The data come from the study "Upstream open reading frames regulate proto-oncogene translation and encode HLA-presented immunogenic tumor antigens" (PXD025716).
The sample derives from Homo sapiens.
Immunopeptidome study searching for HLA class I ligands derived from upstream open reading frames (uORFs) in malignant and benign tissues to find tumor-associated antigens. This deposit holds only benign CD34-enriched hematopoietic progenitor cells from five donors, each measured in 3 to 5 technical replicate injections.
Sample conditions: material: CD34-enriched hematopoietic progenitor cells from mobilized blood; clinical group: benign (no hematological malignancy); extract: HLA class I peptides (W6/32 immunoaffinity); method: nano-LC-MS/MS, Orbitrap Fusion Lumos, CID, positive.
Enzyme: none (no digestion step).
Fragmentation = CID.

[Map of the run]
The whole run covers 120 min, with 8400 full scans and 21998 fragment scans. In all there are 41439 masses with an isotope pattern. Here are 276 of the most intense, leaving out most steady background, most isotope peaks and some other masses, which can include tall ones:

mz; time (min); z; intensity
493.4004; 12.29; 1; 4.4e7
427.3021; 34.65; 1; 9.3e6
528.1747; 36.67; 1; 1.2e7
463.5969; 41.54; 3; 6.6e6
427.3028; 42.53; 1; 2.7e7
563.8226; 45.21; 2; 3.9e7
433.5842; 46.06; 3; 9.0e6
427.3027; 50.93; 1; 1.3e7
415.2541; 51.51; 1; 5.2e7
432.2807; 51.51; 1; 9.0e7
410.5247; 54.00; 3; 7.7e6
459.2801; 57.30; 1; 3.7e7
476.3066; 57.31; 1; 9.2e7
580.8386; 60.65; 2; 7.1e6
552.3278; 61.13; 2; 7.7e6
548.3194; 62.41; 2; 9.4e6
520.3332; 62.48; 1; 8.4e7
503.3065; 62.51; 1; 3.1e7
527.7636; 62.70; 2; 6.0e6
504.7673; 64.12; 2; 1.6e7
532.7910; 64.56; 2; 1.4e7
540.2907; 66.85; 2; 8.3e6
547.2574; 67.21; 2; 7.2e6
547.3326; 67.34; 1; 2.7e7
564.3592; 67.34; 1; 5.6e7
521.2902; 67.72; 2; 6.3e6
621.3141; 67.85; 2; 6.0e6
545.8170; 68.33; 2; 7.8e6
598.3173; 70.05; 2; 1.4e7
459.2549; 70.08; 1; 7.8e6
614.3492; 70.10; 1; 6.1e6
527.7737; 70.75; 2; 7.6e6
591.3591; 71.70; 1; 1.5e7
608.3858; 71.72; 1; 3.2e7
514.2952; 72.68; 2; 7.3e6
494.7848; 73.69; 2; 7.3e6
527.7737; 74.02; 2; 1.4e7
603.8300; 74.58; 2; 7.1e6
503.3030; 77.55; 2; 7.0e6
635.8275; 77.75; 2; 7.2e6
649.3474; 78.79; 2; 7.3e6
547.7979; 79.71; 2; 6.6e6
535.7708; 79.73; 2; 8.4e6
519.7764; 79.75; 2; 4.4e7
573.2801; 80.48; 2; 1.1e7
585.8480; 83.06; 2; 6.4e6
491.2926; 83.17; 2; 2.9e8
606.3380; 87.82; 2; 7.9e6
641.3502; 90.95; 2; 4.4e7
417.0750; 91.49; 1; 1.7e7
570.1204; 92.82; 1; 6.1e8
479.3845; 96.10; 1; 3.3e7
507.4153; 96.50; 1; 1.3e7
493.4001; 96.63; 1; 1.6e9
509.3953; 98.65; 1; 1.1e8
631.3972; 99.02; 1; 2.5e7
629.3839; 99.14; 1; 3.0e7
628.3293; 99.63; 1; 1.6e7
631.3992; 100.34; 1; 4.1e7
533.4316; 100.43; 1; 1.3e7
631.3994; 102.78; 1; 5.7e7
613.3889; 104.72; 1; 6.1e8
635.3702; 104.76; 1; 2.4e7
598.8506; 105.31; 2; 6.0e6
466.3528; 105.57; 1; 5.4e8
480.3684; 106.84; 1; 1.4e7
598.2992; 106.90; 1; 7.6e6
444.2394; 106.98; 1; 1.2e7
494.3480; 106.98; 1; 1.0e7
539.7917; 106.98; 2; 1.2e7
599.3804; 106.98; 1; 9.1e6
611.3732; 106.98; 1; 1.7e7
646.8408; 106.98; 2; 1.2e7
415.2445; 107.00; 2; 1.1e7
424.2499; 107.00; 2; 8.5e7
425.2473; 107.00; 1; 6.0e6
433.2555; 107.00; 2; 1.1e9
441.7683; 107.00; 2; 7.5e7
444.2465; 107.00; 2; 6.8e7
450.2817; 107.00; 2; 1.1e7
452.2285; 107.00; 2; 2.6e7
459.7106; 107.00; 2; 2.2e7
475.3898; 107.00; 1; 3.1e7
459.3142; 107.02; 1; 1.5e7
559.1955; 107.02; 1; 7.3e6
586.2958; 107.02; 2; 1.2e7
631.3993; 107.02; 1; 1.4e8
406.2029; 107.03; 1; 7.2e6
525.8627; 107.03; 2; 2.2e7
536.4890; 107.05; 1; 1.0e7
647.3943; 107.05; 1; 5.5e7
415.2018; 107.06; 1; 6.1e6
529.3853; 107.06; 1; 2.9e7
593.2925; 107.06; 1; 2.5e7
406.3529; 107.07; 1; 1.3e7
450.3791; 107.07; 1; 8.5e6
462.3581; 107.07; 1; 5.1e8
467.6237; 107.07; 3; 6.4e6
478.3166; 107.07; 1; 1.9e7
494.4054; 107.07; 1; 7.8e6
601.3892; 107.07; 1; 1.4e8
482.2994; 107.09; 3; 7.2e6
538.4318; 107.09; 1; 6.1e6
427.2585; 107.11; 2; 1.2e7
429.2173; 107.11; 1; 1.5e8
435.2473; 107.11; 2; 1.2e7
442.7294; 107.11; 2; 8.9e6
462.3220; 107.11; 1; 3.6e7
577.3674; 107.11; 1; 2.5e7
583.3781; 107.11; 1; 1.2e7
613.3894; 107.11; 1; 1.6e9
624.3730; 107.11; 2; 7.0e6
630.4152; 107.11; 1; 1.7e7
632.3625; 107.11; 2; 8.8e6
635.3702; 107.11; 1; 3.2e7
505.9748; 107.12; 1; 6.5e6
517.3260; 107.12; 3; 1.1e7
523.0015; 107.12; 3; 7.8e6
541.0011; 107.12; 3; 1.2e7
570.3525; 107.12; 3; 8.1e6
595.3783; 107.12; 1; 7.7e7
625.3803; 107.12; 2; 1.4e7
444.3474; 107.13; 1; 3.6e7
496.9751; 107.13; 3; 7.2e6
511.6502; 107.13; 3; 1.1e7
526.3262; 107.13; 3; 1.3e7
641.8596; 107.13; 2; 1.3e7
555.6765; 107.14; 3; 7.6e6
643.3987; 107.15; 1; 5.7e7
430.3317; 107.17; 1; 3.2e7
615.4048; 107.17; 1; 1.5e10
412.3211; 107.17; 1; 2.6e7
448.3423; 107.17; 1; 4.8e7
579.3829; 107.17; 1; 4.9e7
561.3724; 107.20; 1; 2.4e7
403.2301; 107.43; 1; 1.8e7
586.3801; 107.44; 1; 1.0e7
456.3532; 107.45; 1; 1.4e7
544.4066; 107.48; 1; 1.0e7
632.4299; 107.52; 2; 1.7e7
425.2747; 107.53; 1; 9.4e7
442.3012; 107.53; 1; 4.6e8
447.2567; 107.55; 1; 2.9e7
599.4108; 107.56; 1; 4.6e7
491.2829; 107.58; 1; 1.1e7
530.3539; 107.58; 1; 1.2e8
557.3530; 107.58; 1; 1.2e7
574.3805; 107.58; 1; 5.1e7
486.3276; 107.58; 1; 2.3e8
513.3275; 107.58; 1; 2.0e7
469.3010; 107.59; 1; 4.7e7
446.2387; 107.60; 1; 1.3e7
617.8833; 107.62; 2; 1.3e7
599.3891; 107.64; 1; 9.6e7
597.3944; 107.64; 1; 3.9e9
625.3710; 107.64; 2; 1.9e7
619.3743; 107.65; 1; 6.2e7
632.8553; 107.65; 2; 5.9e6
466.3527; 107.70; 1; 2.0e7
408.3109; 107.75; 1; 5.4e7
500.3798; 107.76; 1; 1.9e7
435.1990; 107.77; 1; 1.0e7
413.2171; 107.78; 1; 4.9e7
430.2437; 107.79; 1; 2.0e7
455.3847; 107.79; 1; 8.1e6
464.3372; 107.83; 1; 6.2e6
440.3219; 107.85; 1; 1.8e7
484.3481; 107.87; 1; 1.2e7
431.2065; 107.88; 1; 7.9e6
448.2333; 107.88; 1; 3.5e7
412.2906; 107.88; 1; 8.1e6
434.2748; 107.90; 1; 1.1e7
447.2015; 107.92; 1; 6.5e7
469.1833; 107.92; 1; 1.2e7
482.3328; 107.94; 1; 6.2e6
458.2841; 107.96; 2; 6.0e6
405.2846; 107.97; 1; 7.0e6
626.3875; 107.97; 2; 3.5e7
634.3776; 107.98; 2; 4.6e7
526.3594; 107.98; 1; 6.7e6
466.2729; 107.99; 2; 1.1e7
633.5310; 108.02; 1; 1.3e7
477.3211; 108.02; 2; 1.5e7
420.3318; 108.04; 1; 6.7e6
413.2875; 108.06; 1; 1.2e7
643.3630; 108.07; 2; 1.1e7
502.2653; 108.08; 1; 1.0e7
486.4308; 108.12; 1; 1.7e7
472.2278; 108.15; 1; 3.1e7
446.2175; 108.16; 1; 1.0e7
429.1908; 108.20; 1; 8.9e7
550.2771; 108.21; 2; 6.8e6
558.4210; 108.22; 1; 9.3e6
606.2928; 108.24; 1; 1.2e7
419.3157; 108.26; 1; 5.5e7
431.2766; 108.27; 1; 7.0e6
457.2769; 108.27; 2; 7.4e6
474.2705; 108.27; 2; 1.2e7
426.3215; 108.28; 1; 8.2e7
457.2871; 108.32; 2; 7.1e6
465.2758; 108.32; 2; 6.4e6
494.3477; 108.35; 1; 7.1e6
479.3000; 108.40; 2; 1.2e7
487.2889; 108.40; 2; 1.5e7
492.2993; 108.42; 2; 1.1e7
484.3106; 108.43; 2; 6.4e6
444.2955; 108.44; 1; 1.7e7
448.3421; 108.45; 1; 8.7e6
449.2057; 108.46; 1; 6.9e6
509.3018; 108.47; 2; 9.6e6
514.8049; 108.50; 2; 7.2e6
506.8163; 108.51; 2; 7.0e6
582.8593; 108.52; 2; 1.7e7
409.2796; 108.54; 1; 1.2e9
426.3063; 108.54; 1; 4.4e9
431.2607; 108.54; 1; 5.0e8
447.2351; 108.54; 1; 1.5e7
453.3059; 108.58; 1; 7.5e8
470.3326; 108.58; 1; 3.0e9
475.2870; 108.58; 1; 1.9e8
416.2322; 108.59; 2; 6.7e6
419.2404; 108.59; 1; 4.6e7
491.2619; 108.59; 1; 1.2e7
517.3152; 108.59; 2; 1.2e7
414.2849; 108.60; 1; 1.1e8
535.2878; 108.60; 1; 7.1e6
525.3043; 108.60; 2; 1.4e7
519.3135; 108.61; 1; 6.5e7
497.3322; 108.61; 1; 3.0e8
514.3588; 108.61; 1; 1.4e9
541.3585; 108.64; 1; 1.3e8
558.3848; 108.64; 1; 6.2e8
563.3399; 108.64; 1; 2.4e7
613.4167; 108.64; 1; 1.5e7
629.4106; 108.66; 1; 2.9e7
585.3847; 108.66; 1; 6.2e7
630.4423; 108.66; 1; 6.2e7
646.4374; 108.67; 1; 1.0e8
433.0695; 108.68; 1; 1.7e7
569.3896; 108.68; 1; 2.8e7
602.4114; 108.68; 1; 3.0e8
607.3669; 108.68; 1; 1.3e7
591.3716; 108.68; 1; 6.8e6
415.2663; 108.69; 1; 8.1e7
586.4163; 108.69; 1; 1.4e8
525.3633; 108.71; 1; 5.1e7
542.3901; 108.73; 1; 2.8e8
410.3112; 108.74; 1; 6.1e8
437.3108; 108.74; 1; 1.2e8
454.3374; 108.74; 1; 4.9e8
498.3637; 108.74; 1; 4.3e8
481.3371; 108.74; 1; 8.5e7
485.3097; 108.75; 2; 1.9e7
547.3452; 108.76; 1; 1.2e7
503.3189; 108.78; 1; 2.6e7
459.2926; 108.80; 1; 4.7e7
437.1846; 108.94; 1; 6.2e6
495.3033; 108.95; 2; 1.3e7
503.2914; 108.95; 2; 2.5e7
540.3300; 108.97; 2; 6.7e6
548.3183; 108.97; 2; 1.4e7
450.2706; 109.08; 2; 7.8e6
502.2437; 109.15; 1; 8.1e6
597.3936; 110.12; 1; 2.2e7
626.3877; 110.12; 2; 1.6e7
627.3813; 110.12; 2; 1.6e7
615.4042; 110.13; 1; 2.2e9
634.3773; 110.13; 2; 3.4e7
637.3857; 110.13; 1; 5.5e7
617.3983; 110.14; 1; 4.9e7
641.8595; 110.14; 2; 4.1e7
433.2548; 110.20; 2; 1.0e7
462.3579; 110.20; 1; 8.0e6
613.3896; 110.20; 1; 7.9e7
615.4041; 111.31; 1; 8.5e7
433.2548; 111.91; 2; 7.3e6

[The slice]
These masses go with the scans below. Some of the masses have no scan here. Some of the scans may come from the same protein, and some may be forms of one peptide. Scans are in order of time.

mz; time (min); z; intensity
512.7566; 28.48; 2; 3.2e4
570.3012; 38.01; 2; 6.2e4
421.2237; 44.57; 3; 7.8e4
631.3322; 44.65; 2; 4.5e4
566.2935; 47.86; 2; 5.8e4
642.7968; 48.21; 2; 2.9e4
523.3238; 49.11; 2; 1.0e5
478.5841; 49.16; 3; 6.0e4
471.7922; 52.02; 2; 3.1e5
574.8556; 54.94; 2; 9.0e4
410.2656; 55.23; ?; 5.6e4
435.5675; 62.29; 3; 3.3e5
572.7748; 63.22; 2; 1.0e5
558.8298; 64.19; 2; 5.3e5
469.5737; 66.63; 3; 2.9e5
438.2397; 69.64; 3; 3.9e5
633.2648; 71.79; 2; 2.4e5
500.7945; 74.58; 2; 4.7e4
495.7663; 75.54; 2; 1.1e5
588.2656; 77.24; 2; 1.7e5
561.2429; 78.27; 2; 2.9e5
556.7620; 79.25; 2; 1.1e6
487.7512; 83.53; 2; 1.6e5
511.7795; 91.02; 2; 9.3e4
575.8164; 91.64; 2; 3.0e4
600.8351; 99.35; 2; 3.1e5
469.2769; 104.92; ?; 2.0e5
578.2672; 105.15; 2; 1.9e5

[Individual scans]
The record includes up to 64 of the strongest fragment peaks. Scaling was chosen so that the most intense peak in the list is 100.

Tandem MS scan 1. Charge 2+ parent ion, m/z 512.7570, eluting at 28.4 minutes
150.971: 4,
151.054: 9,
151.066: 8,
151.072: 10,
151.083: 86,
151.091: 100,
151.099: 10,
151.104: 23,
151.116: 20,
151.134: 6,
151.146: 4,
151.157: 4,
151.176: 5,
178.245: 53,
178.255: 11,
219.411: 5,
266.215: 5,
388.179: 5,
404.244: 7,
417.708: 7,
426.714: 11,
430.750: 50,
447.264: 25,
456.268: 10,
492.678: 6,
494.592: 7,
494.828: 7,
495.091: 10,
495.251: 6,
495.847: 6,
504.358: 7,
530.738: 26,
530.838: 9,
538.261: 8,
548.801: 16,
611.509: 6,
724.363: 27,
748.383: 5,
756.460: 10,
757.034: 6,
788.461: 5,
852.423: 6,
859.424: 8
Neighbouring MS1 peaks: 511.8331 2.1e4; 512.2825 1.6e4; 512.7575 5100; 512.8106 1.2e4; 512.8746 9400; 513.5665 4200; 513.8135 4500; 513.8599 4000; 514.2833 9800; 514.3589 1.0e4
Ions assigned: 495.251 (y4); 724.363 (y6 +QT); 852.423 (y7 +Q); 426.714 (y7 2+); 859.424 (b8); 417.708 (y7-H2O 2+)
Candidates, best first:
1) TAQQTKNSF	0.90
From: Cyclin-dependent kinase-like 5 (CDKL5, O76039)

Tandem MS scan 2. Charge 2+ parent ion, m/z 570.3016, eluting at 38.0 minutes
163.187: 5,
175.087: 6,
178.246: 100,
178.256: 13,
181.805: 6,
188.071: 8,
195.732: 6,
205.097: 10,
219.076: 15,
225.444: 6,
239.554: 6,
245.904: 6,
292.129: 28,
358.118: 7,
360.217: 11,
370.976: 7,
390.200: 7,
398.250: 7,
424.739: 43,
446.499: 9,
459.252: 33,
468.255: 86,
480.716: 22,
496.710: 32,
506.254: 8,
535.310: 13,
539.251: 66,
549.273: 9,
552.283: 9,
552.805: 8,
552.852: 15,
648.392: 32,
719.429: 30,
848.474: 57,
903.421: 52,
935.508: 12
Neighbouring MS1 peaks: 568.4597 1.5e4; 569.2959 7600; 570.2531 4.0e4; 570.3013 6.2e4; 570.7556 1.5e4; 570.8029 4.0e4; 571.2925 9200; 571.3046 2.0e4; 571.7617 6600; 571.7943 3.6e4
Ions assigned: 205.097 (y1 +W); 292.129 (y2 +S); 398.250 (b3 +RLQ); 535.310 (b4 +H); 648.392 (b5 +L); 719.429 (b6 +A); 360.217 (b6 2+); 848.474 (b7 +E); 424.739 (b7 2+); 935.508 (b8 +S); 468.255 (b8 2+); 459.252 (b8-H2O 2+)
Candidates, best first:
1) RLQHLAESW	0.99
From: E3 ubiquitin-protein ligase HUWE1 (HUWE1, Q7Z6Z7)

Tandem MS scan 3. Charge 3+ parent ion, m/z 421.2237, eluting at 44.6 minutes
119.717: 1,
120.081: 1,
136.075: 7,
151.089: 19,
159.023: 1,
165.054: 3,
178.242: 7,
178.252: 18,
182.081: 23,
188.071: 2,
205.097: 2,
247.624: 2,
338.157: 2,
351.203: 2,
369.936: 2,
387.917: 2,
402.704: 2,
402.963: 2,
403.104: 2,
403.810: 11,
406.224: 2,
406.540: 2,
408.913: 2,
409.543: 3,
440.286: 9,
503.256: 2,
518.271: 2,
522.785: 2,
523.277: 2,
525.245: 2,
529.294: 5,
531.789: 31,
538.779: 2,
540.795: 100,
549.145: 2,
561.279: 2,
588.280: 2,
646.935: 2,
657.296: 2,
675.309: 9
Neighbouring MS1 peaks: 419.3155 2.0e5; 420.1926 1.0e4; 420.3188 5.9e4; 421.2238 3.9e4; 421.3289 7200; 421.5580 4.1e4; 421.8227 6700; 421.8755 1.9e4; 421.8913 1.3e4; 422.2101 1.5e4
Ions assigned: 182.081 (y1 +Y); 588.280 (y4 +RSY); 675.309 (y5 +S); 338.157 (y5 2+); 440.286 (b4); 540.795 (b9 2+); 657.296 (y5-H2O); 531.789 (b9-H2O 2+); 120.081 (imm F); 136.075 (imm Y)
Candidates, best first:
1) KTLPFSRSYY	0.90
From: L-selectin (SELL, P14151)

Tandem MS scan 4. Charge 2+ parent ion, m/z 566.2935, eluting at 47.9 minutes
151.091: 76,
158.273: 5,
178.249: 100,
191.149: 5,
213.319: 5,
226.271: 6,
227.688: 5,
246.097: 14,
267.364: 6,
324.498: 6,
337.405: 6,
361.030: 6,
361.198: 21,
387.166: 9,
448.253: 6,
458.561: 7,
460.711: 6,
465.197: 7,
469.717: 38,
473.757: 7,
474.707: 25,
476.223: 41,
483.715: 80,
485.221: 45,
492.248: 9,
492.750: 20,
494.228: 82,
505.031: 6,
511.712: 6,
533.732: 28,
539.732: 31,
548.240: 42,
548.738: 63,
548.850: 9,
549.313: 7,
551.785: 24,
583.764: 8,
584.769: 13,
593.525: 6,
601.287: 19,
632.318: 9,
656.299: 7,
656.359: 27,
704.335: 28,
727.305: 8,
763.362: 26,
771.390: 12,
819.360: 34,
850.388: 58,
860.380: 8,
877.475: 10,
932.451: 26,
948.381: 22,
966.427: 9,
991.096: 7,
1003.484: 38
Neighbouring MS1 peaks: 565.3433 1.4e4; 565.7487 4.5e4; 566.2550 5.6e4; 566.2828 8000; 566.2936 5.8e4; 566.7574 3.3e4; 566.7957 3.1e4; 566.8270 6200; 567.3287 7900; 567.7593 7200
Ions assigned: 361.198 (y2 +RW); 476.223 (y3 +D); 704.335 (y5 +LD); 819.360 (y6 +D); 932.451 (y7 +L); 1003.484 (y8 +A); 656.359 (b6); 771.390 (b7 +D)
Candidates, best first:
1) KALDLDDRW	0.99
From: BRCA1-A complex subunit Abraxas 1 (ABRAXAS1, Q6UWZ7)
Looks chimeric with: GSHSMRYFF [z=2] - 632.318 (y4); 763.362 (y5); 850.388 (y6); 966.427 (b8)

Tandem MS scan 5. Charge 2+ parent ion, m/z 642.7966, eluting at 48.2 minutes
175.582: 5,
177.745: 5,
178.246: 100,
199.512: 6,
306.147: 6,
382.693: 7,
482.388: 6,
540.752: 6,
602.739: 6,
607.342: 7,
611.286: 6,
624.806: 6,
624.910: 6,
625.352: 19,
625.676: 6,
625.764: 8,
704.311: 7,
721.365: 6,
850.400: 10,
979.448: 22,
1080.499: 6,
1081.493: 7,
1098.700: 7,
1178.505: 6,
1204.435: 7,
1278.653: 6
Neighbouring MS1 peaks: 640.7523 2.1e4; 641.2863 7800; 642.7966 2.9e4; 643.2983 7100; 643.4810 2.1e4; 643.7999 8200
Ions assigned: 306.147 (y2 +TW); 721.365 (b6); 850.400 (b7 +E); 979.448 (b8 +E); 1080.499 (b9 +T); 540.752 (b9 2+); 1081.493 (b9 iso1)
Candidates, best first:
1) TSRTQFEETW	0.90
From: Huntingtin (HTT, P42858)

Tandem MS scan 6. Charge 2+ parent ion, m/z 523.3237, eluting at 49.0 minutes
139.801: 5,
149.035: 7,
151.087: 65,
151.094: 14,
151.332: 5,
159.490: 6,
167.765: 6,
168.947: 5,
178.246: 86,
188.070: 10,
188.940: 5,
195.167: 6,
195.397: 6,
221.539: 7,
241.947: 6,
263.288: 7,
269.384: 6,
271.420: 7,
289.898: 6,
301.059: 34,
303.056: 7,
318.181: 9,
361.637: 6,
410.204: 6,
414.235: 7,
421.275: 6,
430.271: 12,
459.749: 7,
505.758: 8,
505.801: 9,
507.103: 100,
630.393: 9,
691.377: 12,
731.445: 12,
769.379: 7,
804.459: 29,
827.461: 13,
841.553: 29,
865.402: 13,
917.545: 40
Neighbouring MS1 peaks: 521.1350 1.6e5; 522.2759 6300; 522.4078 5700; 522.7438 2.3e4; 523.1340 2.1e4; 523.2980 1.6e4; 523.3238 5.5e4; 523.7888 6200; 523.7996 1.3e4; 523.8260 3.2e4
Ions assigned: 691.377 (y6); 804.459 (y7 +L); 917.545 (y8 +L); 841.553 (b8); 421.275 (b8 2+)
Candidates, best first:
1) KLLTKGLSW	0.90
2) SVKTIAKLW	0.10
From: E3 ubiquitin-protein ligase HUWE1 (HUWE1, Q7Z6Z7)

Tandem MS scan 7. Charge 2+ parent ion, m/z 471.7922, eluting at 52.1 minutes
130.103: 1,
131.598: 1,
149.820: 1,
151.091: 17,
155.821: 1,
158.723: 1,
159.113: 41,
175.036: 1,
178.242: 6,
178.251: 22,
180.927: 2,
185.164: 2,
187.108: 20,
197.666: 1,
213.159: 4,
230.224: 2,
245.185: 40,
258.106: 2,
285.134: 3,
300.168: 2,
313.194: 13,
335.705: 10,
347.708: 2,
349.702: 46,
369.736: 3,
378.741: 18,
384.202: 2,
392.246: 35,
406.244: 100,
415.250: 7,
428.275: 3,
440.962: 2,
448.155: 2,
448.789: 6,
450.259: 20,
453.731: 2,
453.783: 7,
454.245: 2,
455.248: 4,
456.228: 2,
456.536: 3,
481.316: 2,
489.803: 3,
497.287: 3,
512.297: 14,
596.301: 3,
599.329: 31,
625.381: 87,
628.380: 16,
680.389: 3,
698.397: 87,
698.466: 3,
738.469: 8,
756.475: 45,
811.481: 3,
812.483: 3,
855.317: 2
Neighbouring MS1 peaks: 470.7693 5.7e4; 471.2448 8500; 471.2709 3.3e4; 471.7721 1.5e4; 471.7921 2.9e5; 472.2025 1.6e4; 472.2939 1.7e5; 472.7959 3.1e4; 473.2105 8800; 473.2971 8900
Ions assigned: 245.185 (y2 +LL); 481.316 (y4 +HV); 628.380 (y5 +F); 756.475 (y6 +K); 378.741 (y6 2+); 428.275 (y7 2+ +V); 187.108 (b2 +SV); 599.329 (b5 +KFH); 300.168 (b5 2+); 698.397 (b6 +V); 349.702 (b6 2+); 811.481 (b7 +L); 406.244 (b7 2+); 680.389 (b6-H2O); 159.113 (a2); 185.164 (internal-VL-CO); 213.159 (internal-VL); 285.134 (internal-FH); 384.202 (internal-FHV); 497.287 (internal-FHVL); 512.297 (internal-VKFH)
Candidates, best first:
1) SVKFHVLL	0.99
From: Chromodomain-helicase-DNA-binding protein 4 (CHD4, Q14839)

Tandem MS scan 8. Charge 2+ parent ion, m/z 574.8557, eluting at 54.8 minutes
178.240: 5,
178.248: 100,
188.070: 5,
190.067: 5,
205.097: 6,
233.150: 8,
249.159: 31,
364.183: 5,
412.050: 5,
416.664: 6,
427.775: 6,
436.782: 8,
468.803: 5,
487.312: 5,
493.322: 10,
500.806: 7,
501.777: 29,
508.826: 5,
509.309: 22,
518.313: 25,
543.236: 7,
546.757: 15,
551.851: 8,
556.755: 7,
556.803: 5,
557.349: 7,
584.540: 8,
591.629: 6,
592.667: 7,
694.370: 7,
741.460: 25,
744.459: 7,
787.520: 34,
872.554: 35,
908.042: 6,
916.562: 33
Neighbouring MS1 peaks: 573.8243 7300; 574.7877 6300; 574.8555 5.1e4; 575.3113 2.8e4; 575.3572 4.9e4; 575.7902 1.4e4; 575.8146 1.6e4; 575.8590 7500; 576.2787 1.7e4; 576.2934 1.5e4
Ions assigned: 233.150 (y2 +TL); 744.459 (y6); 872.554 (y7 +K); 436.782 (y7 2+); 493.322 (y8 2+ +I); 787.520 (b6); 916.562 (b7 +E); 509.309 (b8 2+ +T); 427.775 (y7-H2O 2+); 249.159 (a2)
Candidates, best first:
1) YIKRLLETL	0.99
From: Very-long-chain enoyl-CoA reductase (TECR, Q9NZ01)

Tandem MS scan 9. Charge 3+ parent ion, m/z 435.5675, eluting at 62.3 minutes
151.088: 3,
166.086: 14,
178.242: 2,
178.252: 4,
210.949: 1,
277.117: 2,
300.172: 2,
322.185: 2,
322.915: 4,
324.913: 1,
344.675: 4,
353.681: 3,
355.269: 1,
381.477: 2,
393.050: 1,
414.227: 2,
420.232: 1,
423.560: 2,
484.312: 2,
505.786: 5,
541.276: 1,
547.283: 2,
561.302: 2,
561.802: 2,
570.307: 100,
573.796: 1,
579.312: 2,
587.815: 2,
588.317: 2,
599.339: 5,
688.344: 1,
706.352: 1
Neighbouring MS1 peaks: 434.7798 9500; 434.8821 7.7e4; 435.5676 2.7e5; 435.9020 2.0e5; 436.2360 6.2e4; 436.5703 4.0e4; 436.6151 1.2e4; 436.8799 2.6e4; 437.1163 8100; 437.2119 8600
Ions assigned: 166.086 (y1 +F); 706.352 (y5); 353.681 (y5 2+); 355.269 (b3 +KIL); 484.312 (b4 +E); 599.339 (b5 +D); 300.172 (b5 2+); 505.786 (b8 2+ +PKW); 570.307 (b9 2+ +E); 277.117 (y2-H2O); 688.344 (y5-H2O); 344.675 (y5-H2O 2+); 561.302 (b9-H2O 2+); 541.276 (internal-PKWE); 561.802 (b9-H2O 2+ iso1)
Candidates, best first:
1) KILEDPKWEF	0.99
From: Proto-oncogene tyrosine-protein kinase receptor Ret (RET, P07949)

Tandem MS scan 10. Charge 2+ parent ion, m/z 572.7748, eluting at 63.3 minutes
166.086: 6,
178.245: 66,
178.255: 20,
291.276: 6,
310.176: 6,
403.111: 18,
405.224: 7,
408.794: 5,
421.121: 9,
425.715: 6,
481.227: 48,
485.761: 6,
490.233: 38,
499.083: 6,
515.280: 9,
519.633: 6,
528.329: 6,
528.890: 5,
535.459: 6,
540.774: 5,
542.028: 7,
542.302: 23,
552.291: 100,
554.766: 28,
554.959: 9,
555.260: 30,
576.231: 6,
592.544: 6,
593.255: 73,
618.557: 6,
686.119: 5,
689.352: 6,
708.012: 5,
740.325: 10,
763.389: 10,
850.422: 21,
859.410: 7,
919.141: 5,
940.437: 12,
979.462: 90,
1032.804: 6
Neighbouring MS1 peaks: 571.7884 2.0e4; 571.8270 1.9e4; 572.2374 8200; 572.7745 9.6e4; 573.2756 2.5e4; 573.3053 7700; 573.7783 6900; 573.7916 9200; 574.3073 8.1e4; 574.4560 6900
Ions assigned: 166.086 (y1 +F); 593.255 (y5); 740.325 (y6 +F); 405.224 (b3 +RTF); 552.291 (b4 +F); 763.389 (b6 +PN); 850.422 (b7 +S); 425.715 (b7 2+); 979.462 (b8 +E); 490.233 (b8 2+); 576.231 (y5-NH3); 481.227 (b8-H2O 2+)
Candidates, best first:
1) RTFFPNSEF	0.99
From: BRCA1-A complex subunit Abraxas 1 (ABRAXAS1, Q6UWZ7)

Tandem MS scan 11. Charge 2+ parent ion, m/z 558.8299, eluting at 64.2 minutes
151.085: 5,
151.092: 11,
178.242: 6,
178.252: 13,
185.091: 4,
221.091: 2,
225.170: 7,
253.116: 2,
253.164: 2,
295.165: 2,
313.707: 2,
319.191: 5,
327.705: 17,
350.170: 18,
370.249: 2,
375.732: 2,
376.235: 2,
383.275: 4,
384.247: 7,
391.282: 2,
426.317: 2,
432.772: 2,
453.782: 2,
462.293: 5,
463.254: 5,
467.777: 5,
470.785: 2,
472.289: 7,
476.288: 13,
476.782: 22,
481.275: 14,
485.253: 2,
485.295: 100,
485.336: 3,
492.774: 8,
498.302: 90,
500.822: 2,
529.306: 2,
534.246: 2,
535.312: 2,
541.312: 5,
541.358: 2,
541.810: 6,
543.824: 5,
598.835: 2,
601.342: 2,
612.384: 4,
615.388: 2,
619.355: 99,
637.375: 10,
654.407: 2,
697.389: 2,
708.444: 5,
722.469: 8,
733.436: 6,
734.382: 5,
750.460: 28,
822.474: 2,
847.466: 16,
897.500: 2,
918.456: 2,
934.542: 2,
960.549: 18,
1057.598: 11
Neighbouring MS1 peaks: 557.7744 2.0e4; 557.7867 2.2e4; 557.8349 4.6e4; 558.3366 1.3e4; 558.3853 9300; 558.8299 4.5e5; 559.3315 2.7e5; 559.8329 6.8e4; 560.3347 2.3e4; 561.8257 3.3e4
Ions assigned: 253.116 (y2 +SF); 350.170 (y3 +P); 463.254 (y4 +L); 619.355 (y5 +R); 734.382 (y6 +D); 847.466 (y7 +L); 960.549 (y8 +L); 383.275 (b3 +RLL); 498.302 (b4 +D); 654.407 (b5 +R); 327.705 (b5 2+); 384.247 (b6 2+ +L); 432.772 (b7 2+ +P); 476.288 (b8 2+ +S); 601.342 (y5-H2O); 253.164 (b2-NH3); 481.275 (b4-NH3); 637.375 (b5-NH3); 319.191 (b5-NH3 2+); 750.460 (b6-NH3); 375.732 (b6-NH3 2+); 934.542 (b8-NH3); 467.777 (b8-NH3 2+); 185.091 (internal-PS)
Candidates, best first:
1) RLLDRLPSF	0.99
From: Conserved oligomeric Golgi complex subunit 8 (COG8, Q96MW5)

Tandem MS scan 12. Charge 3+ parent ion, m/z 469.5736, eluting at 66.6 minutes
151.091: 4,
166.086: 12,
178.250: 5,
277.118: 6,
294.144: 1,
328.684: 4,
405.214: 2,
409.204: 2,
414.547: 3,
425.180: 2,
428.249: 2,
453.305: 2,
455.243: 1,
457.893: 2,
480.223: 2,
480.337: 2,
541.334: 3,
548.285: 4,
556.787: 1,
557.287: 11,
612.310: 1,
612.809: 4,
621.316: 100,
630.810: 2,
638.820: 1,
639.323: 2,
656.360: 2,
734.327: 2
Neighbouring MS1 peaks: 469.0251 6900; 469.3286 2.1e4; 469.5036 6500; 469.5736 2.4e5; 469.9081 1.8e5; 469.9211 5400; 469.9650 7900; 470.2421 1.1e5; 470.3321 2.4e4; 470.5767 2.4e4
Ions assigned: 166.086 (y1 +F); 294.144 (y2 +Q); 480.223 (y3 +W); 428.249 (b4); 541.334 (b5 +L); 656.360 (b6 +D); 328.684 (b6 2+); 557.287 (b9 2+ +DRW); 621.316 (b10 2+ +Q); 277.118 (y2-NH3); 734.327 (y5-NH3); 425.180 (y6-NH3 2+); 455.243 (b8-H2O 2+); 548.285 (b9-H2O 2+); 612.310 (b10-H2O 2+); 612.809 (b10-NH3 2+)
Candidates, best first:
1) KALDLDDRWQF	0.99
From: BRCA1-A complex subunit Abraxas 1 (ABRAXAS1, Q6UWZ7)

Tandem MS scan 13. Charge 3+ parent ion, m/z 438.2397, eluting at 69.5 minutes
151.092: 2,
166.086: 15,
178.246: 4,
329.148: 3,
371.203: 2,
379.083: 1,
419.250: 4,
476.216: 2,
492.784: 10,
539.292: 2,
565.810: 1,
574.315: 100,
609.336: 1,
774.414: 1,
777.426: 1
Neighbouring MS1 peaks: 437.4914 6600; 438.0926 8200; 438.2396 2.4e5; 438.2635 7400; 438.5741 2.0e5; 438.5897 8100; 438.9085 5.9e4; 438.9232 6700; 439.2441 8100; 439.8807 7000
Ions assigned: 166.086 (y1 +F); 329.148 (y2 +Y); 476.216 (y3 +F); 774.414 (y6 +KGL); 371.203 (b3 +RVD); 539.292 (b5 +PA); 419.250 (b8 2+ +KGL); 492.784 (b9 2+ +F); 574.315 (b10 2+ +Y)
Candidates, best first:
1) RVDPAKGLFYF	0.99
From: U5 small nuclear ribonucleoprotein 200 kDa helicase (SNRNP200, O75643)

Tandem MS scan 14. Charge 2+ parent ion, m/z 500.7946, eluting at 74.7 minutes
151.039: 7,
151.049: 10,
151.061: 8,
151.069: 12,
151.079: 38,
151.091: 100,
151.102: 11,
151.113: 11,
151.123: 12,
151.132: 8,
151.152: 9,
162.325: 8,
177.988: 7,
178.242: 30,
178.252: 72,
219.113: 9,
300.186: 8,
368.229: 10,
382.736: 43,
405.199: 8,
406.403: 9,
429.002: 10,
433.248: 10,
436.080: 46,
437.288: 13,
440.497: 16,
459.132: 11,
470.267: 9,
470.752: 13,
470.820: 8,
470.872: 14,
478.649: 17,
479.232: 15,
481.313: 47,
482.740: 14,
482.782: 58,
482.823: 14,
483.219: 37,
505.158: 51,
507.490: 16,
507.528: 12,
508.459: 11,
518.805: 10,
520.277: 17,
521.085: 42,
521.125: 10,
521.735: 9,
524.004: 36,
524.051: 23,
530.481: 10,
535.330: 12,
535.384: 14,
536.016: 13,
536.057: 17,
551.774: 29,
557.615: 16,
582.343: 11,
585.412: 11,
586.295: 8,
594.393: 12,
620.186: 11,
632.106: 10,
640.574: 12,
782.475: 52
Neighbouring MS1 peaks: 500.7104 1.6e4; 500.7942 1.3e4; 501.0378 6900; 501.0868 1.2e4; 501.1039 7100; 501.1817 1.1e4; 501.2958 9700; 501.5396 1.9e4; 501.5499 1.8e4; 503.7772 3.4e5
Ions assigned: 368.229 (y3 +HLV); 481.313 (y4 +L); 594.393 (y5 +I); 782.475 (y7 +ST); 219.113 (b2 +FA); 520.277 (b5 +STI); 382.736 (y7-H2O 2+); 433.248 (b8-H2O 2+)
Candidates, best first:
1) FASTILHLV	0.75
2) none of these	0.25
From: Dolichyl-diphosphooligosaccharide--protein glycosyltransferase subunit DAD1 (DAD1, P61803), if the peptide is right

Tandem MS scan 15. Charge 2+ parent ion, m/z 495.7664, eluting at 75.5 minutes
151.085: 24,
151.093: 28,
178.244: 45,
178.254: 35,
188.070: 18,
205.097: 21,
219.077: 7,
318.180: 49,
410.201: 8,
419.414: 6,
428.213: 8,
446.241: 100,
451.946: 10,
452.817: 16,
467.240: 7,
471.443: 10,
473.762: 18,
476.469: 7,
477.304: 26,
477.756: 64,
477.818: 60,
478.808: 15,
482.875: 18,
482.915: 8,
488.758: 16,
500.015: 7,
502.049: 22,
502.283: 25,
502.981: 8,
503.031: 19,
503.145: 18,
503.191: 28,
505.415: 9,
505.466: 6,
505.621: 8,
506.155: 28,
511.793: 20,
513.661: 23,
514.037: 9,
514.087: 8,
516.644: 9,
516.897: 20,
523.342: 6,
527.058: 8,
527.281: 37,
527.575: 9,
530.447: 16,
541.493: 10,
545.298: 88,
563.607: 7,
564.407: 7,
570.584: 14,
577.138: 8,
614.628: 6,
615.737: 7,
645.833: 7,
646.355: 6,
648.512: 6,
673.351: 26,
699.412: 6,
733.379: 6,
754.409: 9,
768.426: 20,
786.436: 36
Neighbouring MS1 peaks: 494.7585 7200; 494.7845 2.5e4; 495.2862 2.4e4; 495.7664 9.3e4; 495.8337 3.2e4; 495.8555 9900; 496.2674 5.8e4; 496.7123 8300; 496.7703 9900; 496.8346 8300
Ions assigned: 205.097 (y1 +W); 318.180 (y2 +L); 446.241 (y3 +Q); 646.355 (y5 +TV); 733.379 (y6 +S); 545.298 (b6); 673.351 (b7 +Q); 786.436 (b8 +L); 428.213 (b5-H2O); 527.281 (b6-H2O); 768.426 (b8-H2O)
Candidates, best first:
1) ASVSTVQLW	0.99
From: Huntingtin (HTT, P42858)

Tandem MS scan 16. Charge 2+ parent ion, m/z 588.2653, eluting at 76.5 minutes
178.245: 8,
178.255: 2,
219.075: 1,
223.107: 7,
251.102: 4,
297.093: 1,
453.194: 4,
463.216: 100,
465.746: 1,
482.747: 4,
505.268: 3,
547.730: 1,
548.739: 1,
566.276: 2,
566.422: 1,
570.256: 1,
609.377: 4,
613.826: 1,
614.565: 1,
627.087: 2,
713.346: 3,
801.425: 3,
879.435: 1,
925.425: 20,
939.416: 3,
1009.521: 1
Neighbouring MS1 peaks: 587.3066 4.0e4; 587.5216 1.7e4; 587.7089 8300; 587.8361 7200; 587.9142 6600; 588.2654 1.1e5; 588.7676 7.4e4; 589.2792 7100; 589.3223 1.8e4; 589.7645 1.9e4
Ions assigned: 297.093 (y2 +M[Oxidation]M); 453.194 (y3 +R); 566.276 (y4 +L); 713.346 (y5 +F); 925.425 (y7 +PD); 463.216 (y7 2+); 251.102 (b2 +SY); 879.435 (b7); 223.107 (a2)
Candidates, best first:
1) SYPDFLRM[Oxidation]M	0.60
2) SYPDFLRMM[Oxidation]	0.40
From: Allograft inflammatory factor 1 (AIF1, P55008)

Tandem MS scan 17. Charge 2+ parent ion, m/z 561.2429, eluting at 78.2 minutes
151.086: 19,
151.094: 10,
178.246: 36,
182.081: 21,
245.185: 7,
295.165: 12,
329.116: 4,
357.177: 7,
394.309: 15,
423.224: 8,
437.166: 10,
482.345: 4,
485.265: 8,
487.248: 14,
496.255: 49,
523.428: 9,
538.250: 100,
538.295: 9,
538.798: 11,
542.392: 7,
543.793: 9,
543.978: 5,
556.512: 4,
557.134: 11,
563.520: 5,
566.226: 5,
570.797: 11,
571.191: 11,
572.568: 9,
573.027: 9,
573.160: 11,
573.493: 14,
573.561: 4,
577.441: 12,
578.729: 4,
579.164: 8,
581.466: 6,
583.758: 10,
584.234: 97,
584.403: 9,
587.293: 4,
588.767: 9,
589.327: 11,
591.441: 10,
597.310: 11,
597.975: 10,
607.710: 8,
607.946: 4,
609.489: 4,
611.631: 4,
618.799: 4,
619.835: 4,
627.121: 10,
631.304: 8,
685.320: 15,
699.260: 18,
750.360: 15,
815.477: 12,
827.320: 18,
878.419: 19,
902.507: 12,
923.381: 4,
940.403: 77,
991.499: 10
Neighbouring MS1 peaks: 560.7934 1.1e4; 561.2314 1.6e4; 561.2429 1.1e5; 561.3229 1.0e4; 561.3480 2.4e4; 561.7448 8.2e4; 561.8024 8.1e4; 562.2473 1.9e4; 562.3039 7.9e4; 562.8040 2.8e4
Ions assigned: 182.081 (y1 +Y); 295.165 (y2 +L); 423.224 (y3 +Q); 538.250 (y4 +D); 685.320 (y5 +F); 437.166 (b4); 584.234 (b5 +F); 699.260 (b6 +D); 827.320 (b7 +Q); 940.403 (b8 +L); 566.226 (b5-H2O); 923.381 (b8-NH3); 357.177 (internal-DQL)
Candidates, best first:
1) ASDYFDQLY	0.99
From: Glutamine--tRNA ligase (QARS1, P47897)

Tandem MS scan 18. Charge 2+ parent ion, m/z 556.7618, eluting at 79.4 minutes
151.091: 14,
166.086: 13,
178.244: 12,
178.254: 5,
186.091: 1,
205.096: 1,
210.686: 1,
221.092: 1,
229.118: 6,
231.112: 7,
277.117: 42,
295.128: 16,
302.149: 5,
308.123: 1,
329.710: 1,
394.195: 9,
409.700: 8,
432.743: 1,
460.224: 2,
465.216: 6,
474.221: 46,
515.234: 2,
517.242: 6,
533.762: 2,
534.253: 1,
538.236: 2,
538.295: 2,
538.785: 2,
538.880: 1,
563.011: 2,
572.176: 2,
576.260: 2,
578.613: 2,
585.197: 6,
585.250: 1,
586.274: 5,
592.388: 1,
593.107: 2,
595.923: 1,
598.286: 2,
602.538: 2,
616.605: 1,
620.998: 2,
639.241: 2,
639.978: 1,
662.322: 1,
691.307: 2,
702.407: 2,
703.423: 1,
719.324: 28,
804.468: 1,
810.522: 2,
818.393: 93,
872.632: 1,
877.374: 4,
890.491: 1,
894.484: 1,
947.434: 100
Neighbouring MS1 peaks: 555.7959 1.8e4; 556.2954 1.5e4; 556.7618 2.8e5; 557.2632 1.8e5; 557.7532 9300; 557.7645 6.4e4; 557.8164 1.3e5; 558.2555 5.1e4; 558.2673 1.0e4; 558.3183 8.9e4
Ions assigned: 166.086 (y1 +F); 295.128 (y2 +E); 394.195 (y3 +V); 598.286 (y5 +GF); 515.234 (b4); 719.324 (b6 +GF); 818.393 (b7 +V); 409.700 (b7 2+); 947.434 (b8 +E); 474.221 (b8 2+); 277.117 (y2-H2O); 465.216 (b8-H2O 2+); 205.096 (internal-GF); 229.118 (internal-VE)
Candidates, best first:
1) RGWDGFVEF	0.99
From: Induced myeloid leukemia cell differentiation protein Mcl-1 (MCL1, Q07820)

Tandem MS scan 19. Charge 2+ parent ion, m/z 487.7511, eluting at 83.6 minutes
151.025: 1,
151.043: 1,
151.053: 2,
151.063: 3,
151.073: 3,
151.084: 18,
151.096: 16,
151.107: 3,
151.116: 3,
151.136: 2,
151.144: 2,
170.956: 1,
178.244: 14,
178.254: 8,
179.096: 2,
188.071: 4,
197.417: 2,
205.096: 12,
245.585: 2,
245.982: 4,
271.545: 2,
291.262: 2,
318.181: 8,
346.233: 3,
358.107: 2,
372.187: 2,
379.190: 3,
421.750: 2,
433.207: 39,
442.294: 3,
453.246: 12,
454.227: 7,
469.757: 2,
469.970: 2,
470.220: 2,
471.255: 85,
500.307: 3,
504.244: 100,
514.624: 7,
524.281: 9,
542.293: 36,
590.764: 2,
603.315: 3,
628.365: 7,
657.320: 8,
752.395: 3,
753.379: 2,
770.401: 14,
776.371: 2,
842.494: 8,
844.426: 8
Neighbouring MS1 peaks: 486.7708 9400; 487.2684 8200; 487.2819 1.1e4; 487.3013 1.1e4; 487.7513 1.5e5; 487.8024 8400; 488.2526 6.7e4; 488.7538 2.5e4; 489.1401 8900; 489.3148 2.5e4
Ions assigned: 205.096 (y1 +W); 318.181 (y2 +L); 433.207 (y3 +D); 504.244 (y4 +A); 603.315 (y5 +V); 372.187 (b4); 471.255 (b5 +V); 542.293 (b6 +A); 657.320 (b7 +D); 770.401 (b8 +L); 453.246 (b5-H2O); 454.227 (b5-NH3); 524.281 (b6-H2O); 752.395 (b8-H2O); 753.379 (b8-NH3)
Candidates, best first:
1) ASVNVADLW	0.99
From: Poly [ADP-ribose] polymerase tankyrase-1 (TNKS, O95271)

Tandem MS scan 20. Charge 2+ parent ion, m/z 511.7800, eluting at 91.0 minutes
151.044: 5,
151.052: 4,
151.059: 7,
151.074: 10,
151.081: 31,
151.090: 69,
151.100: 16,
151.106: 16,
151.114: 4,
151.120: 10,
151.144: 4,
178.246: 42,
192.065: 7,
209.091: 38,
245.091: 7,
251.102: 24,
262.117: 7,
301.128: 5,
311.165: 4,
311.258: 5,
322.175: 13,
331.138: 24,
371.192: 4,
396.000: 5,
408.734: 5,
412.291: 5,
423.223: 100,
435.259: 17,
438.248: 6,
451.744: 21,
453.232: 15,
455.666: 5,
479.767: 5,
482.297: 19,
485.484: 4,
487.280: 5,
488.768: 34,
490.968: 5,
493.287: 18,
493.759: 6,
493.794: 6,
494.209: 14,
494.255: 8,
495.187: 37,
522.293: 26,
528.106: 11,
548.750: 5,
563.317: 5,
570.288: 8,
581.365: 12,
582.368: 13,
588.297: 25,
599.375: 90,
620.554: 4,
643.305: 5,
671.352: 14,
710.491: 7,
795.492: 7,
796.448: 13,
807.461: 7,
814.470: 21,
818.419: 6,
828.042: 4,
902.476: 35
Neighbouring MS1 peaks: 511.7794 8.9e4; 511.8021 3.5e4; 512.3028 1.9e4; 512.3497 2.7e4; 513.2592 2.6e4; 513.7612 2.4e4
Ions assigned: none
Candidates, best first: no peptide assigned

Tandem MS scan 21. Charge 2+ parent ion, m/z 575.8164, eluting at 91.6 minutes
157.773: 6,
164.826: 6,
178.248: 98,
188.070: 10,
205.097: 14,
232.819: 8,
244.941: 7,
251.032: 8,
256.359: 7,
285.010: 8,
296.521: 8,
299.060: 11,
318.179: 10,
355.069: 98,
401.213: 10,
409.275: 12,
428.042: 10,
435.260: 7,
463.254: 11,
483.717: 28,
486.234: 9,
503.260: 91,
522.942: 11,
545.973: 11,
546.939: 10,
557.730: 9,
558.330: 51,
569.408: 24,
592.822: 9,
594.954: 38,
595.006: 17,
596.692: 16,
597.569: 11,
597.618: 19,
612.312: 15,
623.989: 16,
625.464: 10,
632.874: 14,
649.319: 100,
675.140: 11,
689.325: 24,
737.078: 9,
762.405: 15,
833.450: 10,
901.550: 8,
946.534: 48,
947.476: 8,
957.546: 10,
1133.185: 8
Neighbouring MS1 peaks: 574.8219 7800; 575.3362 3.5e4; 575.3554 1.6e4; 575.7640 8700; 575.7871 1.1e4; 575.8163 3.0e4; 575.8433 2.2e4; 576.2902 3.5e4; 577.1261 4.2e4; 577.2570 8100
Ions assigned: 205.097 (y1 +W); 318.179 (y2 +L); 503.260 (y4 +GQ); 463.254 (b4); 833.450 (b8); 946.534 (b9 +L); 486.234 (y4-NH3); 435.260 (a4)
Candidates, best first:
1) IVYSKGGQLW	0.65
2) none of these	0.35
From: Zinc finger protein ZFPM2 (ZFPM2, Q8WW38), if the peptide is right
Looks chimeric with: VSYLGELGQW [z=2] - 649.319 (b6); 689.325 (y6); 762.405 (b7); 947.476 (b9)

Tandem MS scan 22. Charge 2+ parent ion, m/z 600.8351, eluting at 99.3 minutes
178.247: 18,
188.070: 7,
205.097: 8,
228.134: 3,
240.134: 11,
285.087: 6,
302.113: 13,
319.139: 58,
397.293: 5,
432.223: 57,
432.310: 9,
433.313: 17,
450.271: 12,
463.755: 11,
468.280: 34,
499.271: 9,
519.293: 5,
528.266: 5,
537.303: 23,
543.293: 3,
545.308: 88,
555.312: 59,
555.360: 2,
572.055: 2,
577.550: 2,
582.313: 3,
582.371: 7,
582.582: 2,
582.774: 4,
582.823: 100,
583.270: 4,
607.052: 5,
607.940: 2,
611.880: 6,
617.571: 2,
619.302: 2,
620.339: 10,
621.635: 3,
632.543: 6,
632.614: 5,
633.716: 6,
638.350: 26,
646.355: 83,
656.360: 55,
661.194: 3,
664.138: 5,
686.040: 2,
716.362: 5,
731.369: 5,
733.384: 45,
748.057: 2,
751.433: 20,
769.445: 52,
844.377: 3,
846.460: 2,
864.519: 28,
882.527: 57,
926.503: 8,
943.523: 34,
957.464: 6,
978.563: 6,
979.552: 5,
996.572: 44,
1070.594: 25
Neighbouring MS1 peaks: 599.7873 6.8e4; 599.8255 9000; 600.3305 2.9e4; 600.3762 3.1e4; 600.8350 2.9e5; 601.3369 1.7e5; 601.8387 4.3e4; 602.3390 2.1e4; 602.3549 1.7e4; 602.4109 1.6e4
Ions assigned: 205.097 (y1 +W); 319.139 (y2 +N); 432.223 (y3 +I); 545.308 (y4 +I); 646.355 (y5 +T); 733.384 (y6 +S); 943.523 (y8 +PL); 468.280 (b5); 555.312 (b6 +S); 656.360 (b7 +T); 769.445 (b8 +I); 882.527 (b9 +I); 996.572 (b10 +N); 302.113 (y2-NH3); 716.362 (y6-NH3); 926.503 (y8-NH3); 240.134 (b3-H2O); 450.271 (b5-H2O); 537.303 (b6-H2O); 638.350 (b7-H2O); 751.433 (b8-H2O); 864.519 (b9-H2O); 978.563 (b10-H2O); 979.552 (b10-NH3); 228.134 (internal-IN)
Candidates, best first:
1) VSAPLSTIINW	0.99
From: Chromodomain-helicase-DNA-binding protein 4 (CHD4, Q14839) (or a close relative)

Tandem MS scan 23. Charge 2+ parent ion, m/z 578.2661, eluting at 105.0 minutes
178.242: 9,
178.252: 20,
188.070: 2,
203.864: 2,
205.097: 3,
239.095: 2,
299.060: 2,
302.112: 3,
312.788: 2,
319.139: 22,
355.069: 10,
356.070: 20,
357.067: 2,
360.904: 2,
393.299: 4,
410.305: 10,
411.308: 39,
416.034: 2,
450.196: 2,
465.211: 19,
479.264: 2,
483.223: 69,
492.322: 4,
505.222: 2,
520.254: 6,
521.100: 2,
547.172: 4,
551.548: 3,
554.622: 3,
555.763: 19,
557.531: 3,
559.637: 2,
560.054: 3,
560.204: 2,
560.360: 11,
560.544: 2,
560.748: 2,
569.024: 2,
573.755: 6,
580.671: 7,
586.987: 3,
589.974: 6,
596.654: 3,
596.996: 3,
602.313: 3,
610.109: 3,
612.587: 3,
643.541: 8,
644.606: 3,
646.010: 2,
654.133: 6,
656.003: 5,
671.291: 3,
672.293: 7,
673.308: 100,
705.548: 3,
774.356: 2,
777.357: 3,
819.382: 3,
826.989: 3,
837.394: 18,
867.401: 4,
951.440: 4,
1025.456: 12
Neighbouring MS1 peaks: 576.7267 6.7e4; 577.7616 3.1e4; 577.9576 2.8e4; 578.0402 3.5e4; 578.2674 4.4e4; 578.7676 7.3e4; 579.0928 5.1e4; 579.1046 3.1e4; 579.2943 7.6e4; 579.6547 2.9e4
Ions assigned: 205.097 (y1 +W); 319.139 (y2 +N); 505.222 (y3 +W); 673.308 (y5 +PA); 774.356 (y6 +T); 483.223 (b4); 837.394 (b7 +PAW); 951.440 (b8 +N); 302.112 (y2-NH3); 465.211 (b4-H2O); 819.382 (b7-H2O)
Candidates, best first:
1) FSFTPAWNW	0.99
From: Apoptosis-associated speck-like protein containing a CARD (PYCARD, Q9ULZ3)

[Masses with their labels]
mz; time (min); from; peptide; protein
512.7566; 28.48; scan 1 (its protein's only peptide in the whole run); TAQQTKNSF; CDKL5 (rests on one peptide)
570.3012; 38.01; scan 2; RLQHLAESW; HUWE1
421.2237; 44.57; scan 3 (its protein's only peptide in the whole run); KTLPFSRSYY; SELL (rests on one peptide)
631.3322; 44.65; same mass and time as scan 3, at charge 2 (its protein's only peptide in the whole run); KTLPFSRSYY; SELL (rests on one peptide)
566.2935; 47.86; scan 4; KALDLDDRW; ABRAXAS1
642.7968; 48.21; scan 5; TSRTQFEETW; HTT
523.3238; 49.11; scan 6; KLLTKGLSW; HUWE1
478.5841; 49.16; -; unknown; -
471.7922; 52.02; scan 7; SVKFHVLL; CHD4
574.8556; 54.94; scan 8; YIKRLLETL; TECR
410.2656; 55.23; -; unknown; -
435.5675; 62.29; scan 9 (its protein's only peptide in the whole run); KILEDPKWEF; RET (rests on one peptide)
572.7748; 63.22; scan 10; RTFFPNSEF; ABRAXAS1
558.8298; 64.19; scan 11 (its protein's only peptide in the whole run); RLLDRLPSF; COG8 (rests on one peptide)
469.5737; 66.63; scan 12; KALDLDDRWQF; ABRAXAS1
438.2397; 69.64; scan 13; RVDPAKGLFYF; SNRNP200
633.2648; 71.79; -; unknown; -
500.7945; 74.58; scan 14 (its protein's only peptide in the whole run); FASTILHLV (uncertain); DAD1, if the peptide is right (rests on one peptide)
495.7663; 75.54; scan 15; ASVSTVQLW; HTT
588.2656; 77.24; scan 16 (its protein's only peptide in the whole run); SYPDFLRM[Oxidation]M (site uncertain); AIF1 (rests on one peptide)
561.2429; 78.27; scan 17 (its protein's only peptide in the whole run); ASDYFDQLY; QARS1 (rests on one peptide)
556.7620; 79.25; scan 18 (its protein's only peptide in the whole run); RGWDGFVEF; MCL1 (rests on one peptide)
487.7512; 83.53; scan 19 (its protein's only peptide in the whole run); ASVNVADLW; TNKS (rests on one peptide)
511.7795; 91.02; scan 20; unknown; -
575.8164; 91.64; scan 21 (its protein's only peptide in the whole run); IVYSKGGQLW (uncertain); ZFPM2, if the peptide is right (rests on one peptide)
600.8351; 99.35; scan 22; VSAPLSTIINW; CHD4 (or a close relative)
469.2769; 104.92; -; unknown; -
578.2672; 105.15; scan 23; FSFTPAWNW; PYCARD

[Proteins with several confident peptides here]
- Scans 2 and 6: 2 peptides of E3 ubiquitin-protein ligase HUWE1 (HUWE1, Q7Z6Z7). These scans cover residues 162-170 and 1107-1115 of its 4374 residues.
- Scans 4, 10 and 12: 3 peptides of BRCA1-A complex subunit Abraxas 1 (ABRAXAS1, Q6UWZ7). These scans cover residues 285-293 and 347-357 of its 409 residues.
- Scans 5 and 15: 2 peptides of Huntingtin (HTT, P42858). These scans cover residues 1664-1672 and 2459-2468 of its 3142 residues.
- Scans 7 and 22: 2 peptides of Chromodomain-helicase-DNA-binding protein 4 (CHD4, Q14839). These scans cover residues 780-790 and 842-849 of its 1912 residues. 1 of the peptides could also come from a close relative.